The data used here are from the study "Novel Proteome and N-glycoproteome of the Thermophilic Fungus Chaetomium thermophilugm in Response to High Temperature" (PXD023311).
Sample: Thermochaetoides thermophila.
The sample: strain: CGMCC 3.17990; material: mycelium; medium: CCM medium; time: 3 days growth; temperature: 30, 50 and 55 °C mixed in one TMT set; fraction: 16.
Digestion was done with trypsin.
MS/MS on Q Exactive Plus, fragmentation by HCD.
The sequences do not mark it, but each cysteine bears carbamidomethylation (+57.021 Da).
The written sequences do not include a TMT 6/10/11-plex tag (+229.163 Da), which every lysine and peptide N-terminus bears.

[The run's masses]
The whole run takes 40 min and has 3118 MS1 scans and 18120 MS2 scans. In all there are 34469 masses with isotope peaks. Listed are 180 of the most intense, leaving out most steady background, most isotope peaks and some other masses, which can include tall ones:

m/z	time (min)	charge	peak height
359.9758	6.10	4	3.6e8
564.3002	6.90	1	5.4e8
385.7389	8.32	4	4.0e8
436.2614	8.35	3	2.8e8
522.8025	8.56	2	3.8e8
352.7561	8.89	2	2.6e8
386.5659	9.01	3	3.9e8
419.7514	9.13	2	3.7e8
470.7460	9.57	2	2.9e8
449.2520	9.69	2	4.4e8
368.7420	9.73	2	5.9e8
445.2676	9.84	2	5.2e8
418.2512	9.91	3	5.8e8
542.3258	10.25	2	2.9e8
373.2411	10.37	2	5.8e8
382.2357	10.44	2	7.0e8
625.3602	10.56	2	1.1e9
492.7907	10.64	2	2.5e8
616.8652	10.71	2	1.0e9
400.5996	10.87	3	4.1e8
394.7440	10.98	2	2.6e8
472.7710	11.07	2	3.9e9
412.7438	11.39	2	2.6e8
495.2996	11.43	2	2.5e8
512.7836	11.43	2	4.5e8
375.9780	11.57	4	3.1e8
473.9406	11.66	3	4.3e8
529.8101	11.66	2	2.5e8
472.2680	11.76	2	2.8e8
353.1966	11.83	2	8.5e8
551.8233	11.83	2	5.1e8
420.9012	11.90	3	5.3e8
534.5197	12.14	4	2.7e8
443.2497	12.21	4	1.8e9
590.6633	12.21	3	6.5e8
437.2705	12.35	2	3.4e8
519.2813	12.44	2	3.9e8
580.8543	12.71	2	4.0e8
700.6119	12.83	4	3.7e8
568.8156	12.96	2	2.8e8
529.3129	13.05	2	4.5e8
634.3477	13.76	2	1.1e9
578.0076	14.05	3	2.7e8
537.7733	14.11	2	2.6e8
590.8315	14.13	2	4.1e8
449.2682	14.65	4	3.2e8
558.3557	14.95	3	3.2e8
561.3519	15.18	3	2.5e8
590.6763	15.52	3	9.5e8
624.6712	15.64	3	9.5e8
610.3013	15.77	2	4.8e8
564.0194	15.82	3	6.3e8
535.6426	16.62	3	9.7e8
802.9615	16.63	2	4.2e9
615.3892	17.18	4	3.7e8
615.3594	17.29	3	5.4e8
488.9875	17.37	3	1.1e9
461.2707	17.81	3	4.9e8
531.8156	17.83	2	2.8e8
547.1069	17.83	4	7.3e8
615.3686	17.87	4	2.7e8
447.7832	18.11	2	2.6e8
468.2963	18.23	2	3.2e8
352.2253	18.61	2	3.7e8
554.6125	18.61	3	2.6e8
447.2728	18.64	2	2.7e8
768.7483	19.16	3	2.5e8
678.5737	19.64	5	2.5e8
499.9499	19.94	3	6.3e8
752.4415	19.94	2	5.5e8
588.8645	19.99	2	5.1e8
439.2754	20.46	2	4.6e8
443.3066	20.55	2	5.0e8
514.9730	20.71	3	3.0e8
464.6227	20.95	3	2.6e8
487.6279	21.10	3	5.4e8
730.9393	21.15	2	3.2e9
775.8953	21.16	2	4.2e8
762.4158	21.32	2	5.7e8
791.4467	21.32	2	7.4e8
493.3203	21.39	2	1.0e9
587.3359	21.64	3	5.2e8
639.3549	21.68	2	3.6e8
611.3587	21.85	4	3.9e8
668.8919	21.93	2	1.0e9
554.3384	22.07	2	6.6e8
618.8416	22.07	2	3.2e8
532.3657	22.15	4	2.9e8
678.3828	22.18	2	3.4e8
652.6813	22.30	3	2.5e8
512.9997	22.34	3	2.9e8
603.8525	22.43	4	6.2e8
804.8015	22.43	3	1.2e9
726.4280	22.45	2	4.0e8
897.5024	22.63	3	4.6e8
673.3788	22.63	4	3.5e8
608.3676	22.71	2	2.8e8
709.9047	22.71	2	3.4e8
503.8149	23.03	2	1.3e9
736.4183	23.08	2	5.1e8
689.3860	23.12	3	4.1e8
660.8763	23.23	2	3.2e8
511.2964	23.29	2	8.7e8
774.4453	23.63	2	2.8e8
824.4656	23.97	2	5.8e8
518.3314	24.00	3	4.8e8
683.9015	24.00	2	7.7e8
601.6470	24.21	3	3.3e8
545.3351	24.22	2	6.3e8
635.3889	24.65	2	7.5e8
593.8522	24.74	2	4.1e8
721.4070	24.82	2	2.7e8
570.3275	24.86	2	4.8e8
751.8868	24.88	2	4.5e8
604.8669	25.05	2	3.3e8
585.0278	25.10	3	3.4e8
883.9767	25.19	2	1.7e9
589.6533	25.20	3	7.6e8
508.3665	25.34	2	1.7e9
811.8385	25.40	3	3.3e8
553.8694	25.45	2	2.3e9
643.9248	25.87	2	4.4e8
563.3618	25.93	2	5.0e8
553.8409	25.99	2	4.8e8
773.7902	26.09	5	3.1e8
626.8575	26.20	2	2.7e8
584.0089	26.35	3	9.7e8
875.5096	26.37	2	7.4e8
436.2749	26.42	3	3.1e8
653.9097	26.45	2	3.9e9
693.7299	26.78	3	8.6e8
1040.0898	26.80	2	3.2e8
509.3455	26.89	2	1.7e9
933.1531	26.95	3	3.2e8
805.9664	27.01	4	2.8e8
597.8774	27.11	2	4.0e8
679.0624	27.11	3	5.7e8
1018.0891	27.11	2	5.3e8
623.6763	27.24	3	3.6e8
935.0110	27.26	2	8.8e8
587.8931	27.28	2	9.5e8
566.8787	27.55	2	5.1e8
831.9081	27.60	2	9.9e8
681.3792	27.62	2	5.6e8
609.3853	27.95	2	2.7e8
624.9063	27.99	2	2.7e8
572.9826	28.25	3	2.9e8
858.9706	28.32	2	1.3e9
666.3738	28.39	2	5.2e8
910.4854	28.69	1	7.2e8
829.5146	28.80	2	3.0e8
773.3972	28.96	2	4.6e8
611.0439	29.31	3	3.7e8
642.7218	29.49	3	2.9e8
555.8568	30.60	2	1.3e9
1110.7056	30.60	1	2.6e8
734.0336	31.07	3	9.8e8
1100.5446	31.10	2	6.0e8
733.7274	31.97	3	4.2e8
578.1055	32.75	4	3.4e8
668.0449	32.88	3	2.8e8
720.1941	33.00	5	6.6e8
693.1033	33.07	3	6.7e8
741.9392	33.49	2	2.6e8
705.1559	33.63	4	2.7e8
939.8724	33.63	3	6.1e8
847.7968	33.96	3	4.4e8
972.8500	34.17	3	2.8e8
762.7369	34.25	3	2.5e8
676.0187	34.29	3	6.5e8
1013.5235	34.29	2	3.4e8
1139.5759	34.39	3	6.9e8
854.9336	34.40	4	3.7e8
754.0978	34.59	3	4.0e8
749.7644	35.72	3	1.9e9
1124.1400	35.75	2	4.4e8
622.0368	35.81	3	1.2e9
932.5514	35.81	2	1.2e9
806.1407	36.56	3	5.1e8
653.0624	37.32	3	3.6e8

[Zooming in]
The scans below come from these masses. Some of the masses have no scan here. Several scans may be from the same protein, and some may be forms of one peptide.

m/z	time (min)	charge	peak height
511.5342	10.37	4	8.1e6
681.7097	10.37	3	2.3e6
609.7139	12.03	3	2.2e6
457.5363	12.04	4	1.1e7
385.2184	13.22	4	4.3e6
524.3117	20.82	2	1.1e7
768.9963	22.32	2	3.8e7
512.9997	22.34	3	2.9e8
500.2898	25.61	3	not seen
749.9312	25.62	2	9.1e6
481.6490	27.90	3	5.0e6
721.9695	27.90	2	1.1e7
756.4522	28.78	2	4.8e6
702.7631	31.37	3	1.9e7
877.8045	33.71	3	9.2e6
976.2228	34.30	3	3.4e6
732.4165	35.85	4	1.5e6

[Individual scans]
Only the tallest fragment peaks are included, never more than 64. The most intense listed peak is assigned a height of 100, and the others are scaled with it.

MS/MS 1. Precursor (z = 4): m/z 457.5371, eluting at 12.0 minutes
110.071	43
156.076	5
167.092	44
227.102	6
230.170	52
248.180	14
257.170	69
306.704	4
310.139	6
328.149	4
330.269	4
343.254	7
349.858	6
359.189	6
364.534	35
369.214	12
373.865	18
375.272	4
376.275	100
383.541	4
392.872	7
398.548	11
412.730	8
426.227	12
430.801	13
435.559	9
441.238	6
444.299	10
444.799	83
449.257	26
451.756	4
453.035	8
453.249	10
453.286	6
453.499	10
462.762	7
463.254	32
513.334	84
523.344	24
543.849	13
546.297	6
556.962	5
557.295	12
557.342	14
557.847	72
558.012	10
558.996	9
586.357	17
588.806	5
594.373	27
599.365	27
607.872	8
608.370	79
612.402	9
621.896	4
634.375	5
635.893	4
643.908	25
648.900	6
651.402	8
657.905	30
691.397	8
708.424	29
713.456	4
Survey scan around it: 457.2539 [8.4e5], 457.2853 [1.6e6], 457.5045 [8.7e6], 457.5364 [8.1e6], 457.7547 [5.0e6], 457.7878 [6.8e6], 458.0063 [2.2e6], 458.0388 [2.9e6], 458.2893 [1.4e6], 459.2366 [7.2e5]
Annotation:
376.28	y1
513.33	y2
257.17	y2++
612.40	y3
306.70	y3++
713.46	y4
648.90	y7++
343.25	b1
444.30	b2
444.80	b4++
557.85	b6++
608.37	b7++
657.91	b8++
599.37	b7-H2O++
453.04	precursor-H2O++++
227.10	internal-PE
310.14	internal-PET-H2O
328.15	internal-PET
110.07	imm. H
230.17	intact tag
453.29	precursor-H2O++++ M+1
Suggested sequence: LTSKPETVHK
Confidence: almost certain
From: mRNA 3'-end-processing protein RNA14 (CTHT_0016880, G0S2D8, Chaetomium thermophilum)

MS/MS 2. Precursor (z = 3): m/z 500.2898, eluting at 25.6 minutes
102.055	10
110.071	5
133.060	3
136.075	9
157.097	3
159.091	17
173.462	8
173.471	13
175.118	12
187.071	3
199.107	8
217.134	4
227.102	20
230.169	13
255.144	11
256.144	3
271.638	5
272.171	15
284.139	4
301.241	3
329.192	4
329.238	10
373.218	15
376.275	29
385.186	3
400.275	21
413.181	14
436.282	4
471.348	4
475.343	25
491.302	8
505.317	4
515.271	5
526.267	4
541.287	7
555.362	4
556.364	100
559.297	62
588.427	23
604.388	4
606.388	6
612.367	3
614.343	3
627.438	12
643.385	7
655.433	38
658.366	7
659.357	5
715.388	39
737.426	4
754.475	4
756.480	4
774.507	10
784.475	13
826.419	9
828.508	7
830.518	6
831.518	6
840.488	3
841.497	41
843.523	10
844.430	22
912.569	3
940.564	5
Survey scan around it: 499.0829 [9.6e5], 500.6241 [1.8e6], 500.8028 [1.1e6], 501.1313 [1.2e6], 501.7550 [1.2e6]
Annotation:
175.12	y1
272.17	y2
373.22	y3
559.30	y4
658.37	y5
715.39	y6
844.43	y7
329.24	b1
400.28	b2
556.36	b4
655.43	b5
784.48	b6
841.50	b7
940.56	b8
255.14	y2-NH3
541.29	y4-H2O
271.64	y4-NH3++
826.42	y7-H2O
301.24	a1
471.35	a3
627.44	a5
756.48	a6
912.57	a8
157.10	internal-VG
187.07	internal-EG
199.11	internal-TP
385.19	internal-WTP
102.06	imm. E
159.09	imm. W
230.17	intact tag
Suggested sequence: VAVGVEGVWTPR
Confidence: almost certain
From: Long-chain-alcohol oxidase (CTHT_0018560, G0S2U9, Chaetomium thermophilum)

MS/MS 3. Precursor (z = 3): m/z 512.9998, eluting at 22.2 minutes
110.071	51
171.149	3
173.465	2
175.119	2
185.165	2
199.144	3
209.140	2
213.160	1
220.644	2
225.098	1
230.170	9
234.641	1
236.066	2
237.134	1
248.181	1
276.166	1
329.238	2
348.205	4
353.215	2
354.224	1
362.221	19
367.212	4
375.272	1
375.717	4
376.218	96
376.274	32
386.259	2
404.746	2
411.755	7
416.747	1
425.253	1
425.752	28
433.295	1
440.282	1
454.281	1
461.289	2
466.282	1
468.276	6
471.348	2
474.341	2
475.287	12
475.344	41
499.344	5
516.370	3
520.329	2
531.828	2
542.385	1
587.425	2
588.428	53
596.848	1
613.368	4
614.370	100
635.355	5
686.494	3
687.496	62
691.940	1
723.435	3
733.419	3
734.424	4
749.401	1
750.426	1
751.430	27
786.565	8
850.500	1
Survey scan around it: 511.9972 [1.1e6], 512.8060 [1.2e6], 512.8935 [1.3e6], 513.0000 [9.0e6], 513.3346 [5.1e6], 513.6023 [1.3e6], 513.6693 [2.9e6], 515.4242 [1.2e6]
Annotation:
376.27	y1
475.34	y2
588.43	y3
687.50	y4
786.57	y5
329.24	b1
386.26	b2
499.34	b3
614.37	b4
751.43	b5
376.22	b5++
850.50	b6
425.75	b6++
475.29	b7++
531.83	b8++
733.42	b5-H2O
367.21	b5-H2O++
416.75	b6-H2O++
466.28	b7-H2O++
471.35	a3
723.44	a5
171.15	internal-VV-CO
185.17	internal-VL-CO
199.14	internal-VV
209.14	internal-HV-CO
213.16	internal-VL
237.13	internal-HV
110.07	imm. H
230.17	intact tag
Suggested sequence: VGLDHVVLVK
Confidence: almost certain
From: 2-methylcitrate dehydratase-like protein (CTHT_0013170, G0S1D1, Chaetomium thermophilum)

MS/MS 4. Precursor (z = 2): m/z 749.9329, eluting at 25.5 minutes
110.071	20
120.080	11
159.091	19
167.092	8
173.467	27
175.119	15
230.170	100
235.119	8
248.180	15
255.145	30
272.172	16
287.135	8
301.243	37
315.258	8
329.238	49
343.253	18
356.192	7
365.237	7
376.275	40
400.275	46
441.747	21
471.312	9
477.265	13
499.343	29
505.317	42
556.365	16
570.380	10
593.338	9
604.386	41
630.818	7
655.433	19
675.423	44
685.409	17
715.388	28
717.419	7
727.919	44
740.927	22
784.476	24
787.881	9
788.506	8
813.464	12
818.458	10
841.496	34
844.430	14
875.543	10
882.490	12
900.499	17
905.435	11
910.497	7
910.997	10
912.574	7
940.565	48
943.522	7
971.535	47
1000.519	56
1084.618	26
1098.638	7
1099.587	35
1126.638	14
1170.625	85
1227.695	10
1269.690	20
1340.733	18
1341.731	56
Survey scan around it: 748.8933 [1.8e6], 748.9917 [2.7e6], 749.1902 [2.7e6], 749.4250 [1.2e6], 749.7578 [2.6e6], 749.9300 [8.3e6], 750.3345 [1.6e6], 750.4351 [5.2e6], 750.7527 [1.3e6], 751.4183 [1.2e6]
Same neutral mass as scan 2, at another charge and at about the same time. The peaks in common include scan 2's b5, b6, b7, b8, y1, y2, y6 and y7.
Annotation:
175.12	y1
272.17	y2
715.39	y6
844.43	y7
1000.52	y9
1099.59	y10
1170.63	y11
329.24	b1
400.28	b2
499.34	b3
556.37	b4
655.43	b5
784.48	b6
841.50	b7
940.57	b8
1126.64	b9
1227.70	b10
255.15	y2-NH3
356.19	y3-NH3
301.24	a1
912.57	a8
740.93	precursor-H2O++
159.09	imm. W
230.17	intact tag
Suggested sequence: VAVGVEGVWTPR
Confidence: almost certain
From: Long-chain-alcohol oxidase (CTHT_0018560, G0S2U9, Chaetomium thermophilum)

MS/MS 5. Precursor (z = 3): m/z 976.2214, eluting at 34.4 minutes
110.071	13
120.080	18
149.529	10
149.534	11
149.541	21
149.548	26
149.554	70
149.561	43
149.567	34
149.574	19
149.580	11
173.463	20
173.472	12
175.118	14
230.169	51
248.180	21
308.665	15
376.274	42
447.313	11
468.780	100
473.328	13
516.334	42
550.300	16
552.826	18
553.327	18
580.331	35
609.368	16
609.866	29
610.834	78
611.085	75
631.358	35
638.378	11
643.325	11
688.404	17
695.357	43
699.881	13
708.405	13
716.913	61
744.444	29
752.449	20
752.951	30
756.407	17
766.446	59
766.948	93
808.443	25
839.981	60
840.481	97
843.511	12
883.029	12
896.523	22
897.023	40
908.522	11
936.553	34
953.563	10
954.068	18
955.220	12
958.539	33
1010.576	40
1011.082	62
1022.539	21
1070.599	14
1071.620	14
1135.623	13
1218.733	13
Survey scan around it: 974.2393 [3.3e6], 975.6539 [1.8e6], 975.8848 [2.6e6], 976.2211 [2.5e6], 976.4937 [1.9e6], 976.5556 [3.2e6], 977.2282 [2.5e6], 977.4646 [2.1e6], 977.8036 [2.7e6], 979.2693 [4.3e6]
Annotation:
376.27	y1
580.33	y3
695.36	y4
808.44	y5
1022.54	y7
1135.62	y8
936.55	b4
468.78	b4++
552.83	b6++
609.37	b7++
688.40	b9++
716.91	b10++
766.45	b11++
839.98	b12++
896.52	b13++
1010.58	b15++
516.33	y3-CH4SO
631.36	y4-CH4SO
744.44	y5-CH4SO
843.51	y6-CH4SO
958.54	y7-CH4SO
1071.62	y8-CH4SO
708.41	b10-NH3++
120.08	imm. F
230.17	intact tag
553.33	b6++ M+1
766.95	b11++ M+1
840.48	b12++ M+1
897.02	b13++ M+1
1011.08	b15++ M+1
Suggested sequence: SFKDPAIGTGVFLLDVLN(deam)GM(ox)K
Confidence: almost certain
From: Fimbrin (CTHT_0045270, G0S9B9, Chaetomium thermophilum)

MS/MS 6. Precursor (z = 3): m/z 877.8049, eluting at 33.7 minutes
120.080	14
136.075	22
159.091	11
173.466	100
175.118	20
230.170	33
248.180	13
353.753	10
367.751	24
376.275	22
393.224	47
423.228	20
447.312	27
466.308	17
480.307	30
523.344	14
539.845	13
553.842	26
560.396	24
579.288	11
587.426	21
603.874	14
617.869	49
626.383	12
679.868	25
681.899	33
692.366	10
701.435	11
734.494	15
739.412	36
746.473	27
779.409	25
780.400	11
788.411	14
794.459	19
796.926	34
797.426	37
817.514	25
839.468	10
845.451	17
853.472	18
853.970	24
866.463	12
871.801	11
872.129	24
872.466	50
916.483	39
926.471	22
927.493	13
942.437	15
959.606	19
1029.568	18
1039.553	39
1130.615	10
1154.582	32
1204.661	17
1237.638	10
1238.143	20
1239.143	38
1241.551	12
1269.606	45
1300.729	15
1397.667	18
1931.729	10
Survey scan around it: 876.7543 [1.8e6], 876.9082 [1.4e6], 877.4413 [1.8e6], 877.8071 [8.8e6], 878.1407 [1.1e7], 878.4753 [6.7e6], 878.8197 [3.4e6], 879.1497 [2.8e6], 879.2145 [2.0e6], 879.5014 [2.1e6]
Annotation:
175.12	y1
393.22	y3
579.29	y5
692.37	y6
779.41	y7
926.47	y8
1039.55	y9
1154.58	y10
1269.61	y11
1397.67	y12
587.43	b1
734.49	b2
367.75	b2++
959.61	b4
480.31	b4++
553.84	b5++
617.87	b6++
681.90	b7++
739.41	b8++
796.93	b9++
853.47	b10++
788.41	b9-NH3++
871.80	precursor-H2O+++
872.13	precursor-NH3+++
120.08	imm. F
230.17	intact tag
797.43	b9++ M+1
853.97	b10++ M+1
872.47	precursor-NH3+++ M+1
Suggested sequence: KFPQFQQN(deam)DLFSLADAFR
Confidence: almost certain
From: Fimbrin (CTHT_0045270, G0S9B9, Chaetomium thermophilum)

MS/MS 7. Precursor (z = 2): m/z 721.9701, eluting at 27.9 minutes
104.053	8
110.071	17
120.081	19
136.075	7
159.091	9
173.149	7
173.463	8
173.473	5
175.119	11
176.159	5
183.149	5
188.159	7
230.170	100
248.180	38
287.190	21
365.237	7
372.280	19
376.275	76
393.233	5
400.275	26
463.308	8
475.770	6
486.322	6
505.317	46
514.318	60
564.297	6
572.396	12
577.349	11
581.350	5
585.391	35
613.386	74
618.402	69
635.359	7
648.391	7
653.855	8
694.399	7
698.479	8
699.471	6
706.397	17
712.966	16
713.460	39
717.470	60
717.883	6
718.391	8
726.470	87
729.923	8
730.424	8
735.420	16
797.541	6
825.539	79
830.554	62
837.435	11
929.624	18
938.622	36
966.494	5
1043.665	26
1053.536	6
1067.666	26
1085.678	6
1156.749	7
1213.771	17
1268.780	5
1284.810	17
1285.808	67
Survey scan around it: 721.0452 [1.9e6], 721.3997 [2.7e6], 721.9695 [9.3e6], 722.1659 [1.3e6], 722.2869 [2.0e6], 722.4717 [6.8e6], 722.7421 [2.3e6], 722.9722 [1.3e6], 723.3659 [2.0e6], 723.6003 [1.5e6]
Annotation:
376.28	y1
505.32	y2
618.40	y3
717.47	y4
830.55	y5
929.62	y6
1043.67	y7
1156.75	y8
287.19	b1
400.28	b2
514.32	b3
613.39	b4
726.47	b5
825.54	b6
938.62	b7
1067.67	b8
372.28	a2
486.32	a3
585.39	a4
698.48	a5
797.54	a6
712.97	precursor-H2O++
713.46	precursor-NH3++
230.17	intact tag
Suggested sequence: GLNVLVIEK
Confidence: almost certain
From: Long-chain-alcohol oxidase (CTHT_0018560, G0S2U9, Chaetomium thermophilum)

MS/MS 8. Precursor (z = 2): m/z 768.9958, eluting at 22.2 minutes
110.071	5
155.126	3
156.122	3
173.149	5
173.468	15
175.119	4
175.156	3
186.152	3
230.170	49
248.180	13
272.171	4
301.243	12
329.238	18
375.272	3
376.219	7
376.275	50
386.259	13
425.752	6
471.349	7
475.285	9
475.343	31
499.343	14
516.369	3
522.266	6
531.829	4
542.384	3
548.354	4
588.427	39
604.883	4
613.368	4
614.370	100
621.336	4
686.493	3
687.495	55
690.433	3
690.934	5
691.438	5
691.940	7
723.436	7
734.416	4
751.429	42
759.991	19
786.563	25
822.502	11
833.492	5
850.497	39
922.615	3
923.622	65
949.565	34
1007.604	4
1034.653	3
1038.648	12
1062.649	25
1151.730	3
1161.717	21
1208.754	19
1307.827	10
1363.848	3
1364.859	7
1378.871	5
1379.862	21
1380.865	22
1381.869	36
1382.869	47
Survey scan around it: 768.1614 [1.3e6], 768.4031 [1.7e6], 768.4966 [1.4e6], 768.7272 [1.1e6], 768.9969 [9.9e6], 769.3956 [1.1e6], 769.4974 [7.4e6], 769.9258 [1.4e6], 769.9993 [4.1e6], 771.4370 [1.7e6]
Same neutral mass as scan 3, in a different charge state and at about the same time. Recurring here: scan 3's b6++, b7++, b8++, y1, y2, y3, y4 and y5.
Annotation:
376.28	y1
475.34	y2
588.43	y3
687.50	y4
786.56	y5
923.62	y6
1038.65	y7
1151.73	y8
1208.75	y9
604.88	y9++
329.24	b1
386.26	b2
499.34	b3
614.37	b4
751.43	b5
376.22	b5++
850.50	b6
425.75	b6++
949.57	b7
475.29	b7++
1062.65	b8
531.83	b8++
1161.72	b9
301.24	a1
471.35	a3
723.44	a5
822.50	a6
1034.65	a8
759.99	precursor-H2O++
110.07	imm. H
230.17	intact tag
Suggested sequence: VGLDHVVLVK
Confidence: almost certain
From: 2-methylcitrate dehydratase-like protein (CTHT_0013170, G0S1D1, Chaetomium thermophilum)

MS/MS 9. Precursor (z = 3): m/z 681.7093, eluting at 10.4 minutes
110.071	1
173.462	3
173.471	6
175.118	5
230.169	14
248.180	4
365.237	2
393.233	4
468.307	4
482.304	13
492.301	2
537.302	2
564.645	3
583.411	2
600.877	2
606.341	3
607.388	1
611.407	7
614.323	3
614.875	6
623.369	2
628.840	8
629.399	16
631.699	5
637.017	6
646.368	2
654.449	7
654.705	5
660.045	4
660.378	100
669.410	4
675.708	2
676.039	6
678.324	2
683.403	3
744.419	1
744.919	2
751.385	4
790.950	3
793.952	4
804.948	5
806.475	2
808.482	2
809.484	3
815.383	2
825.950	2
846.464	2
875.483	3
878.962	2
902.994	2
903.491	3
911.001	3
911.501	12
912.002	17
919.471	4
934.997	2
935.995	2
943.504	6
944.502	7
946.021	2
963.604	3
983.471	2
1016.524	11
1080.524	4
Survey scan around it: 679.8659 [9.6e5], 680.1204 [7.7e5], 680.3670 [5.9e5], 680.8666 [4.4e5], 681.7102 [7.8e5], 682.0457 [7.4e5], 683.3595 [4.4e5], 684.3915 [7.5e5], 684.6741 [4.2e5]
Annotation:
175.12	y1
678.32	y6
815.38	y7
983.47	y9
1080.52	y10
825.95	y13++
393.23	b1
492.30	b2
606.34	b3
963.60	b4
482.30	b4++
614.88	b7++
683.40	b8++
804.95	b11++
614.32	y6-CH4SO
751.39	y7-CH4SO
919.47	y9-CH4SO
1016.52	y10-CH4SO
793.95	y13-CH4SO++
365.24	a1
660.38	precursor-CH4SO+++
675.71	precursor-H2O+++
676.04	precursor-NH3+++
110.07	imm. H
230.17	intact tag
Suggested sequence: YVNKPPAHGGEM(ox)LR
Confidence: almost certain
From: Fimbrin (CTHT_0045270, G0S9B9, Chaetomium thermophilum)

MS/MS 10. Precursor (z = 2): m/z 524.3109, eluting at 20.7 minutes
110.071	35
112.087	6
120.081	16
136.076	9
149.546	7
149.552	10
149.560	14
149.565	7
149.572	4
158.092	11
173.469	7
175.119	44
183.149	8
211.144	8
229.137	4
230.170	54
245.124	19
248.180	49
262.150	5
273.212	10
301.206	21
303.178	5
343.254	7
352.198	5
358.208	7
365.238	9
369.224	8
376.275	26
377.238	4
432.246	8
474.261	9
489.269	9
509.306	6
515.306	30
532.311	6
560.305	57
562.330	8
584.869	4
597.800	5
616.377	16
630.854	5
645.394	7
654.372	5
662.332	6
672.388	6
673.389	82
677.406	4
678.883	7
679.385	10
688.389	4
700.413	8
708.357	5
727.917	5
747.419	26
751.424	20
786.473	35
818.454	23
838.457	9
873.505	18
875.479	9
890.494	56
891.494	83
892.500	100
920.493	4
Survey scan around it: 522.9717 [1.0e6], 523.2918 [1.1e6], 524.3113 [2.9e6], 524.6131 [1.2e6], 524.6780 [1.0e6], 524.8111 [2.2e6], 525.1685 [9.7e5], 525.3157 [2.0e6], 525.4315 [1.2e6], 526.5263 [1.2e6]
Annotation:
175.12	y1
262.15	y2
616.38	y6
747.42	y7
301.21	b1
432.25	b2
489.27	b3
560.31	b4
673.39	b5
786.47	b6
873.51	b7
158.09	y1-NH3
245.12	y2-NH3
358.21	y3-NH3
273.21	a1
532.31	a4
645.39	a5
515.31	precursor-H2O++
112.09	imm. R-NH3
230.17	intact tag
Suggested sequence: AMGALLSR
Confidence: almost certain
From: Aminotransferase-like protein (CTHT_0034100, G0S642, Chaetomium thermophilum)

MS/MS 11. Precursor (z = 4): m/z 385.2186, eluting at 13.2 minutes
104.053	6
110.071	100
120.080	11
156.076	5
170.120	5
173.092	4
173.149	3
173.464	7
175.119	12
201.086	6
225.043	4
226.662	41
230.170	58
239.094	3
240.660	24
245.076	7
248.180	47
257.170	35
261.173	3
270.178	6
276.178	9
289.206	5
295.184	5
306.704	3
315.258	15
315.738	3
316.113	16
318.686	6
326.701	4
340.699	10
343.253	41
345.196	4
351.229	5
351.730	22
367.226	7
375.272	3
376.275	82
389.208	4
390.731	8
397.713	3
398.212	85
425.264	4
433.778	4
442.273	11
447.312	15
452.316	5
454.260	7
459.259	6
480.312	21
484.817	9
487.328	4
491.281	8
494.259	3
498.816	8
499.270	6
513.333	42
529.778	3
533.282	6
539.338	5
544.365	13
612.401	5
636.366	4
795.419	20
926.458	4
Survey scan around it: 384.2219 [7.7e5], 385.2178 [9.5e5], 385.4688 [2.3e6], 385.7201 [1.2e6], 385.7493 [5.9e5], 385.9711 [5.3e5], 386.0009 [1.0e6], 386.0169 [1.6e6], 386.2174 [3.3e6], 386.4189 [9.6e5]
Annotation:
376.28	y1
513.33	y2
257.17	y2++
612.40	y3
306.70	y3++
494.26	y6++
529.78	y7++
343.25	b1
480.31	b2
240.66	b2++
276.18	b3++
340.70	b4++
795.42	b5
398.21	b5++
926.46	b6
389.21	b5-H2O++
315.26	a1
452.32	a2
173.09	internal-AE-CO
201.09	internal-AE
245.08	internal-ED
316.11	internal-AED
104.05	imm. M
110.07	imm. H
230.17	intact tag
Suggested sequence: LHAEDMVHK
Confidence: almost certain
From: FHA domain-containing protein (CTHT_0004180, G0RZU1, Chaetomium thermophilum)

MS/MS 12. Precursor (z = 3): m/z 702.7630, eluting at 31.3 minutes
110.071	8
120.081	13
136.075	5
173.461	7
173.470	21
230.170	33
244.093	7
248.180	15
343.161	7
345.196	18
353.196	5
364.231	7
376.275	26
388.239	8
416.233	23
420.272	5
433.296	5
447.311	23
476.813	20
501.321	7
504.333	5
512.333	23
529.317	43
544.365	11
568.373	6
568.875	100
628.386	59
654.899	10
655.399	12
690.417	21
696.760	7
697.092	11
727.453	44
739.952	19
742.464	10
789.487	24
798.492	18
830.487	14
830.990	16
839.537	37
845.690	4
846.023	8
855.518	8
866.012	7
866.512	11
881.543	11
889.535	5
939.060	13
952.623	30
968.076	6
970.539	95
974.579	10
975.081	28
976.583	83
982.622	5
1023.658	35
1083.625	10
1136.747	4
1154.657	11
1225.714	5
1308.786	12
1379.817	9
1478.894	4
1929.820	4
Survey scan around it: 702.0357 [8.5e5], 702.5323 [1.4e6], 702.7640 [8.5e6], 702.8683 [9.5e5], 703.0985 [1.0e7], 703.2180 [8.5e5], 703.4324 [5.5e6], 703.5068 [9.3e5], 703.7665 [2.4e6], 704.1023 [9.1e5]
Annotation: -
Suggested sequence: unidentified

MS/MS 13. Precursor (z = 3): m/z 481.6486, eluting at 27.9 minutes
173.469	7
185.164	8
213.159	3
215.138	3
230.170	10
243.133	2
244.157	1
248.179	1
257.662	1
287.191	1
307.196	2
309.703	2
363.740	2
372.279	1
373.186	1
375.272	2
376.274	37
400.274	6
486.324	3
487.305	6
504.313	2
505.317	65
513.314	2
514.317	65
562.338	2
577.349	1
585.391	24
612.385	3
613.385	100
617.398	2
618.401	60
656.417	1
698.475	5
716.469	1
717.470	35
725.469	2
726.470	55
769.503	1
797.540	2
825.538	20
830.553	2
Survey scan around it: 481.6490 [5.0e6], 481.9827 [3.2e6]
Same neutral mass as scan 7, in a different charge state and at about the same time. Recurring here: scan 7's b4, b5, b6, y1, y2, y3, y4 and y5.
Annotation:
376.27	y1
505.32	y2
618.40	y3
309.70	y3++
717.47	y4
830.55	y5
287.19	b1
400.27	b2
514.32	b3
613.39	b4
726.47	b5
825.54	b6
487.31	y2-H2O
244.16	y2-H2O++
372.28	a2
486.32	a3
585.39	a4
698.48	a5
797.54	a6
185.16	internal-VL-CO
213.16	internal-VL
215.14	internal-IE-CO
243.13	internal-IE
230.17	intact tag
Suggested sequence: GLNVLVIEK
Confidence: almost certain
From: Long-chain-alcohol oxidase (CTHT_0018560, G0S2U9, Chaetomium thermophilum)

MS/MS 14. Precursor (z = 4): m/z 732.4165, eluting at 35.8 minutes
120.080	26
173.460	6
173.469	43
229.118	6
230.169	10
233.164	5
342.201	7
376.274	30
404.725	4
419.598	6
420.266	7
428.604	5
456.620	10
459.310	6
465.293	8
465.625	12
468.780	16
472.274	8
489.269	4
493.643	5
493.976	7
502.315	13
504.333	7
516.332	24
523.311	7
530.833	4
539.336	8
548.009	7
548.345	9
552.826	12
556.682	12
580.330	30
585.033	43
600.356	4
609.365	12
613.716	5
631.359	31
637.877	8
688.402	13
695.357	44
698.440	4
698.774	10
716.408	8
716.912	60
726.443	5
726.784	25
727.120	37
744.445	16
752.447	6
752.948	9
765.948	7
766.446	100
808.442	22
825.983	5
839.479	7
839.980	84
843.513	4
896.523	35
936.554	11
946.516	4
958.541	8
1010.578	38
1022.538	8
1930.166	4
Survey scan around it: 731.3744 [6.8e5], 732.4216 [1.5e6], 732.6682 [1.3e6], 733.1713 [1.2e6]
The same neutral mass as scan 5, in a different charge state. The peaks in common include that scan's b12++, b13++, b15++, y1, y3, y4, y5 and y7.
Annotation:
376.27	y1
523.31	y2
580.33	y3
695.36	y4
808.44	y5
404.73	y5++
1022.54	y7
936.55	b4
468.78	b4++
552.83	b6++
609.37	b7++
637.88	b8++
688.40	b9++
716.91	b10++
766.45	b11++
839.98	b12++
896.52	b13++
1010.58	b15++
459.31	y2-CH4SO
516.33	y3-CH4SO
631.36	y4-CH4SO
744.45	y5-CH4SO
843.51	y6-CH4SO
958.54	y7-CH4SO
600.36	b7-H2O++
229.12	internal-LD
342.20	internal-LLD
489.27	internal-FLLD
120.08	imm. F
230.17	intact tag
Suggested sequence: SFKDPAIGTGVFLLDVLN(deam)GM(ox)K
Confidence: almost certain
From: Fimbrin (CTHT_0045270, G0S9B9, Chaetomium thermophilum)

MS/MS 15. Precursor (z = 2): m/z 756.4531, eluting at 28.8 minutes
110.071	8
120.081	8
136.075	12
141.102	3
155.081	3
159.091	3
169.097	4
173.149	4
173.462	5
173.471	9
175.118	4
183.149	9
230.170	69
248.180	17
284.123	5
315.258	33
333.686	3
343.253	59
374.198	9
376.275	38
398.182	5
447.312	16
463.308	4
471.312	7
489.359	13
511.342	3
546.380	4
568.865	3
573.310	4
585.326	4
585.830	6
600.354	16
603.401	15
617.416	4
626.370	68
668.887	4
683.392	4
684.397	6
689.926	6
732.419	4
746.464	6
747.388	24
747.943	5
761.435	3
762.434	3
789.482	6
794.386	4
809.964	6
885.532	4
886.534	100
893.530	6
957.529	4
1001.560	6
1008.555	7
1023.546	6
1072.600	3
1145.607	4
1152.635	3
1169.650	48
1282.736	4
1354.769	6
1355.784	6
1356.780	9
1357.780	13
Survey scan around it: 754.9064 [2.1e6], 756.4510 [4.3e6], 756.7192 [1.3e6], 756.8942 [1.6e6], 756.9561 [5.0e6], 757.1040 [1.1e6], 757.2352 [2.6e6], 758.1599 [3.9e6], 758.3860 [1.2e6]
Annotation:
376.28	y1
489.36	y2
603.40	y3
789.48	y4
886.53	y5
1001.56	y6
1072.60	y7
1169.65	y8
585.33	y8++
343.25	b1
511.34	b3
626.37	b4
1023.55	b7
315.26	a1
747.94	precursor-NH3++
141.10	internal-PA-CO
169.10	internal-PA
284.12	internal-PAD
398.18	internal-PWN
159.09	imm. W
230.17	intact tag
585.83	y8++ M+1
Suggested sequence: LPADPWNIK
Confidence: almost certain
From: non-specific serine/threonine protein kinase (CTHT_0051200, G0SDB6, Chaetomium thermophilum)

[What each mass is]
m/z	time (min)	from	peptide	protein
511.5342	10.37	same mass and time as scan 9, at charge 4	YVNKPPAHGGEM(ox)LR	Fimbrin (G0S9B9)
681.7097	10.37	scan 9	YVNKPPAHGGEM(ox)LR	Fimbrin (G0S9B9)
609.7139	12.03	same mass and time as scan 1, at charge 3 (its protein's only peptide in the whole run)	LTSKPETVHK	mRNA 3'-end-processing protein RNA14 (G0S2D8) (rests on one peptide)
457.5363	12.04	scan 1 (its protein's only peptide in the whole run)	LTSKPETVHK	mRNA 3'-end-processing protein RNA14 (G0S2D8) (rests on one peptide)
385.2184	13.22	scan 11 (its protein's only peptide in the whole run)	LHAEDMVHK	FHA domain-containing protein (G0RZU1) (rests on one peptide)
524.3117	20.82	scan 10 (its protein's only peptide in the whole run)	AMGALLSR	Aminotransferase-like protein (G0S642) (rests on one peptide)
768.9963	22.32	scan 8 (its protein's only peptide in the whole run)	VGLDHVVLVK	2-methylcitrate dehydratase-like protein (G0S1D1) (rests on one peptide)
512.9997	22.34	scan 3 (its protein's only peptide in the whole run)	VGLDHVVLVK	2-methylcitrate dehydratase-like protein (G0S1D1) (rests on one peptide)
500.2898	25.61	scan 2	VAVGVEGVWTPR	Long-chain-alcohol oxidase (G0S2U9)
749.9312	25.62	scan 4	VAVGVEGVWTPR	Long-chain-alcohol oxidase (G0S2U9)
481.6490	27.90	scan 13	GLNVLVIEK	Long-chain-alcohol oxidase (G0S2U9)
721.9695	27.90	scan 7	GLNVLVIEK	Long-chain-alcohol oxidase (G0S2U9)
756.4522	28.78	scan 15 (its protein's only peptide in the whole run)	LPADPWNIK	non-specific serine/threonine protein kinase (G0SDB6) (rests on one peptide)
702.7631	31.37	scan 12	no label	-
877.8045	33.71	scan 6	KFPQFQQN(deam)DLFSLADAFR	Fimbrin (G0S9B9)
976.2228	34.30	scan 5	SFKDPAIGTGVFLLDVLN(deam)GM(ox)K	Fimbrin (G0S9B9)
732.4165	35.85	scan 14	SFKDPAIGTGVFLLDVLN(deam)GM(ox)K	Fimbrin (G0S9B9)

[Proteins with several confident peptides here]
- Scans 2, 4, 7 and 13: 2 peptides of Long-chain-alcohol oxidase (CTHT_0018560, G0S2U9, Chaetomium thermophilum). These scans cover residues 261-269 and 448-459 of its 786 residues.
- Scans 5, 6, 9 and 14: 3 peptides of Fimbrin (CTHT_0045270, G0S9B9, Chaetomium thermophilum). These scans cover residues 11-28, 461-474 and 563-583 of its 651 residues.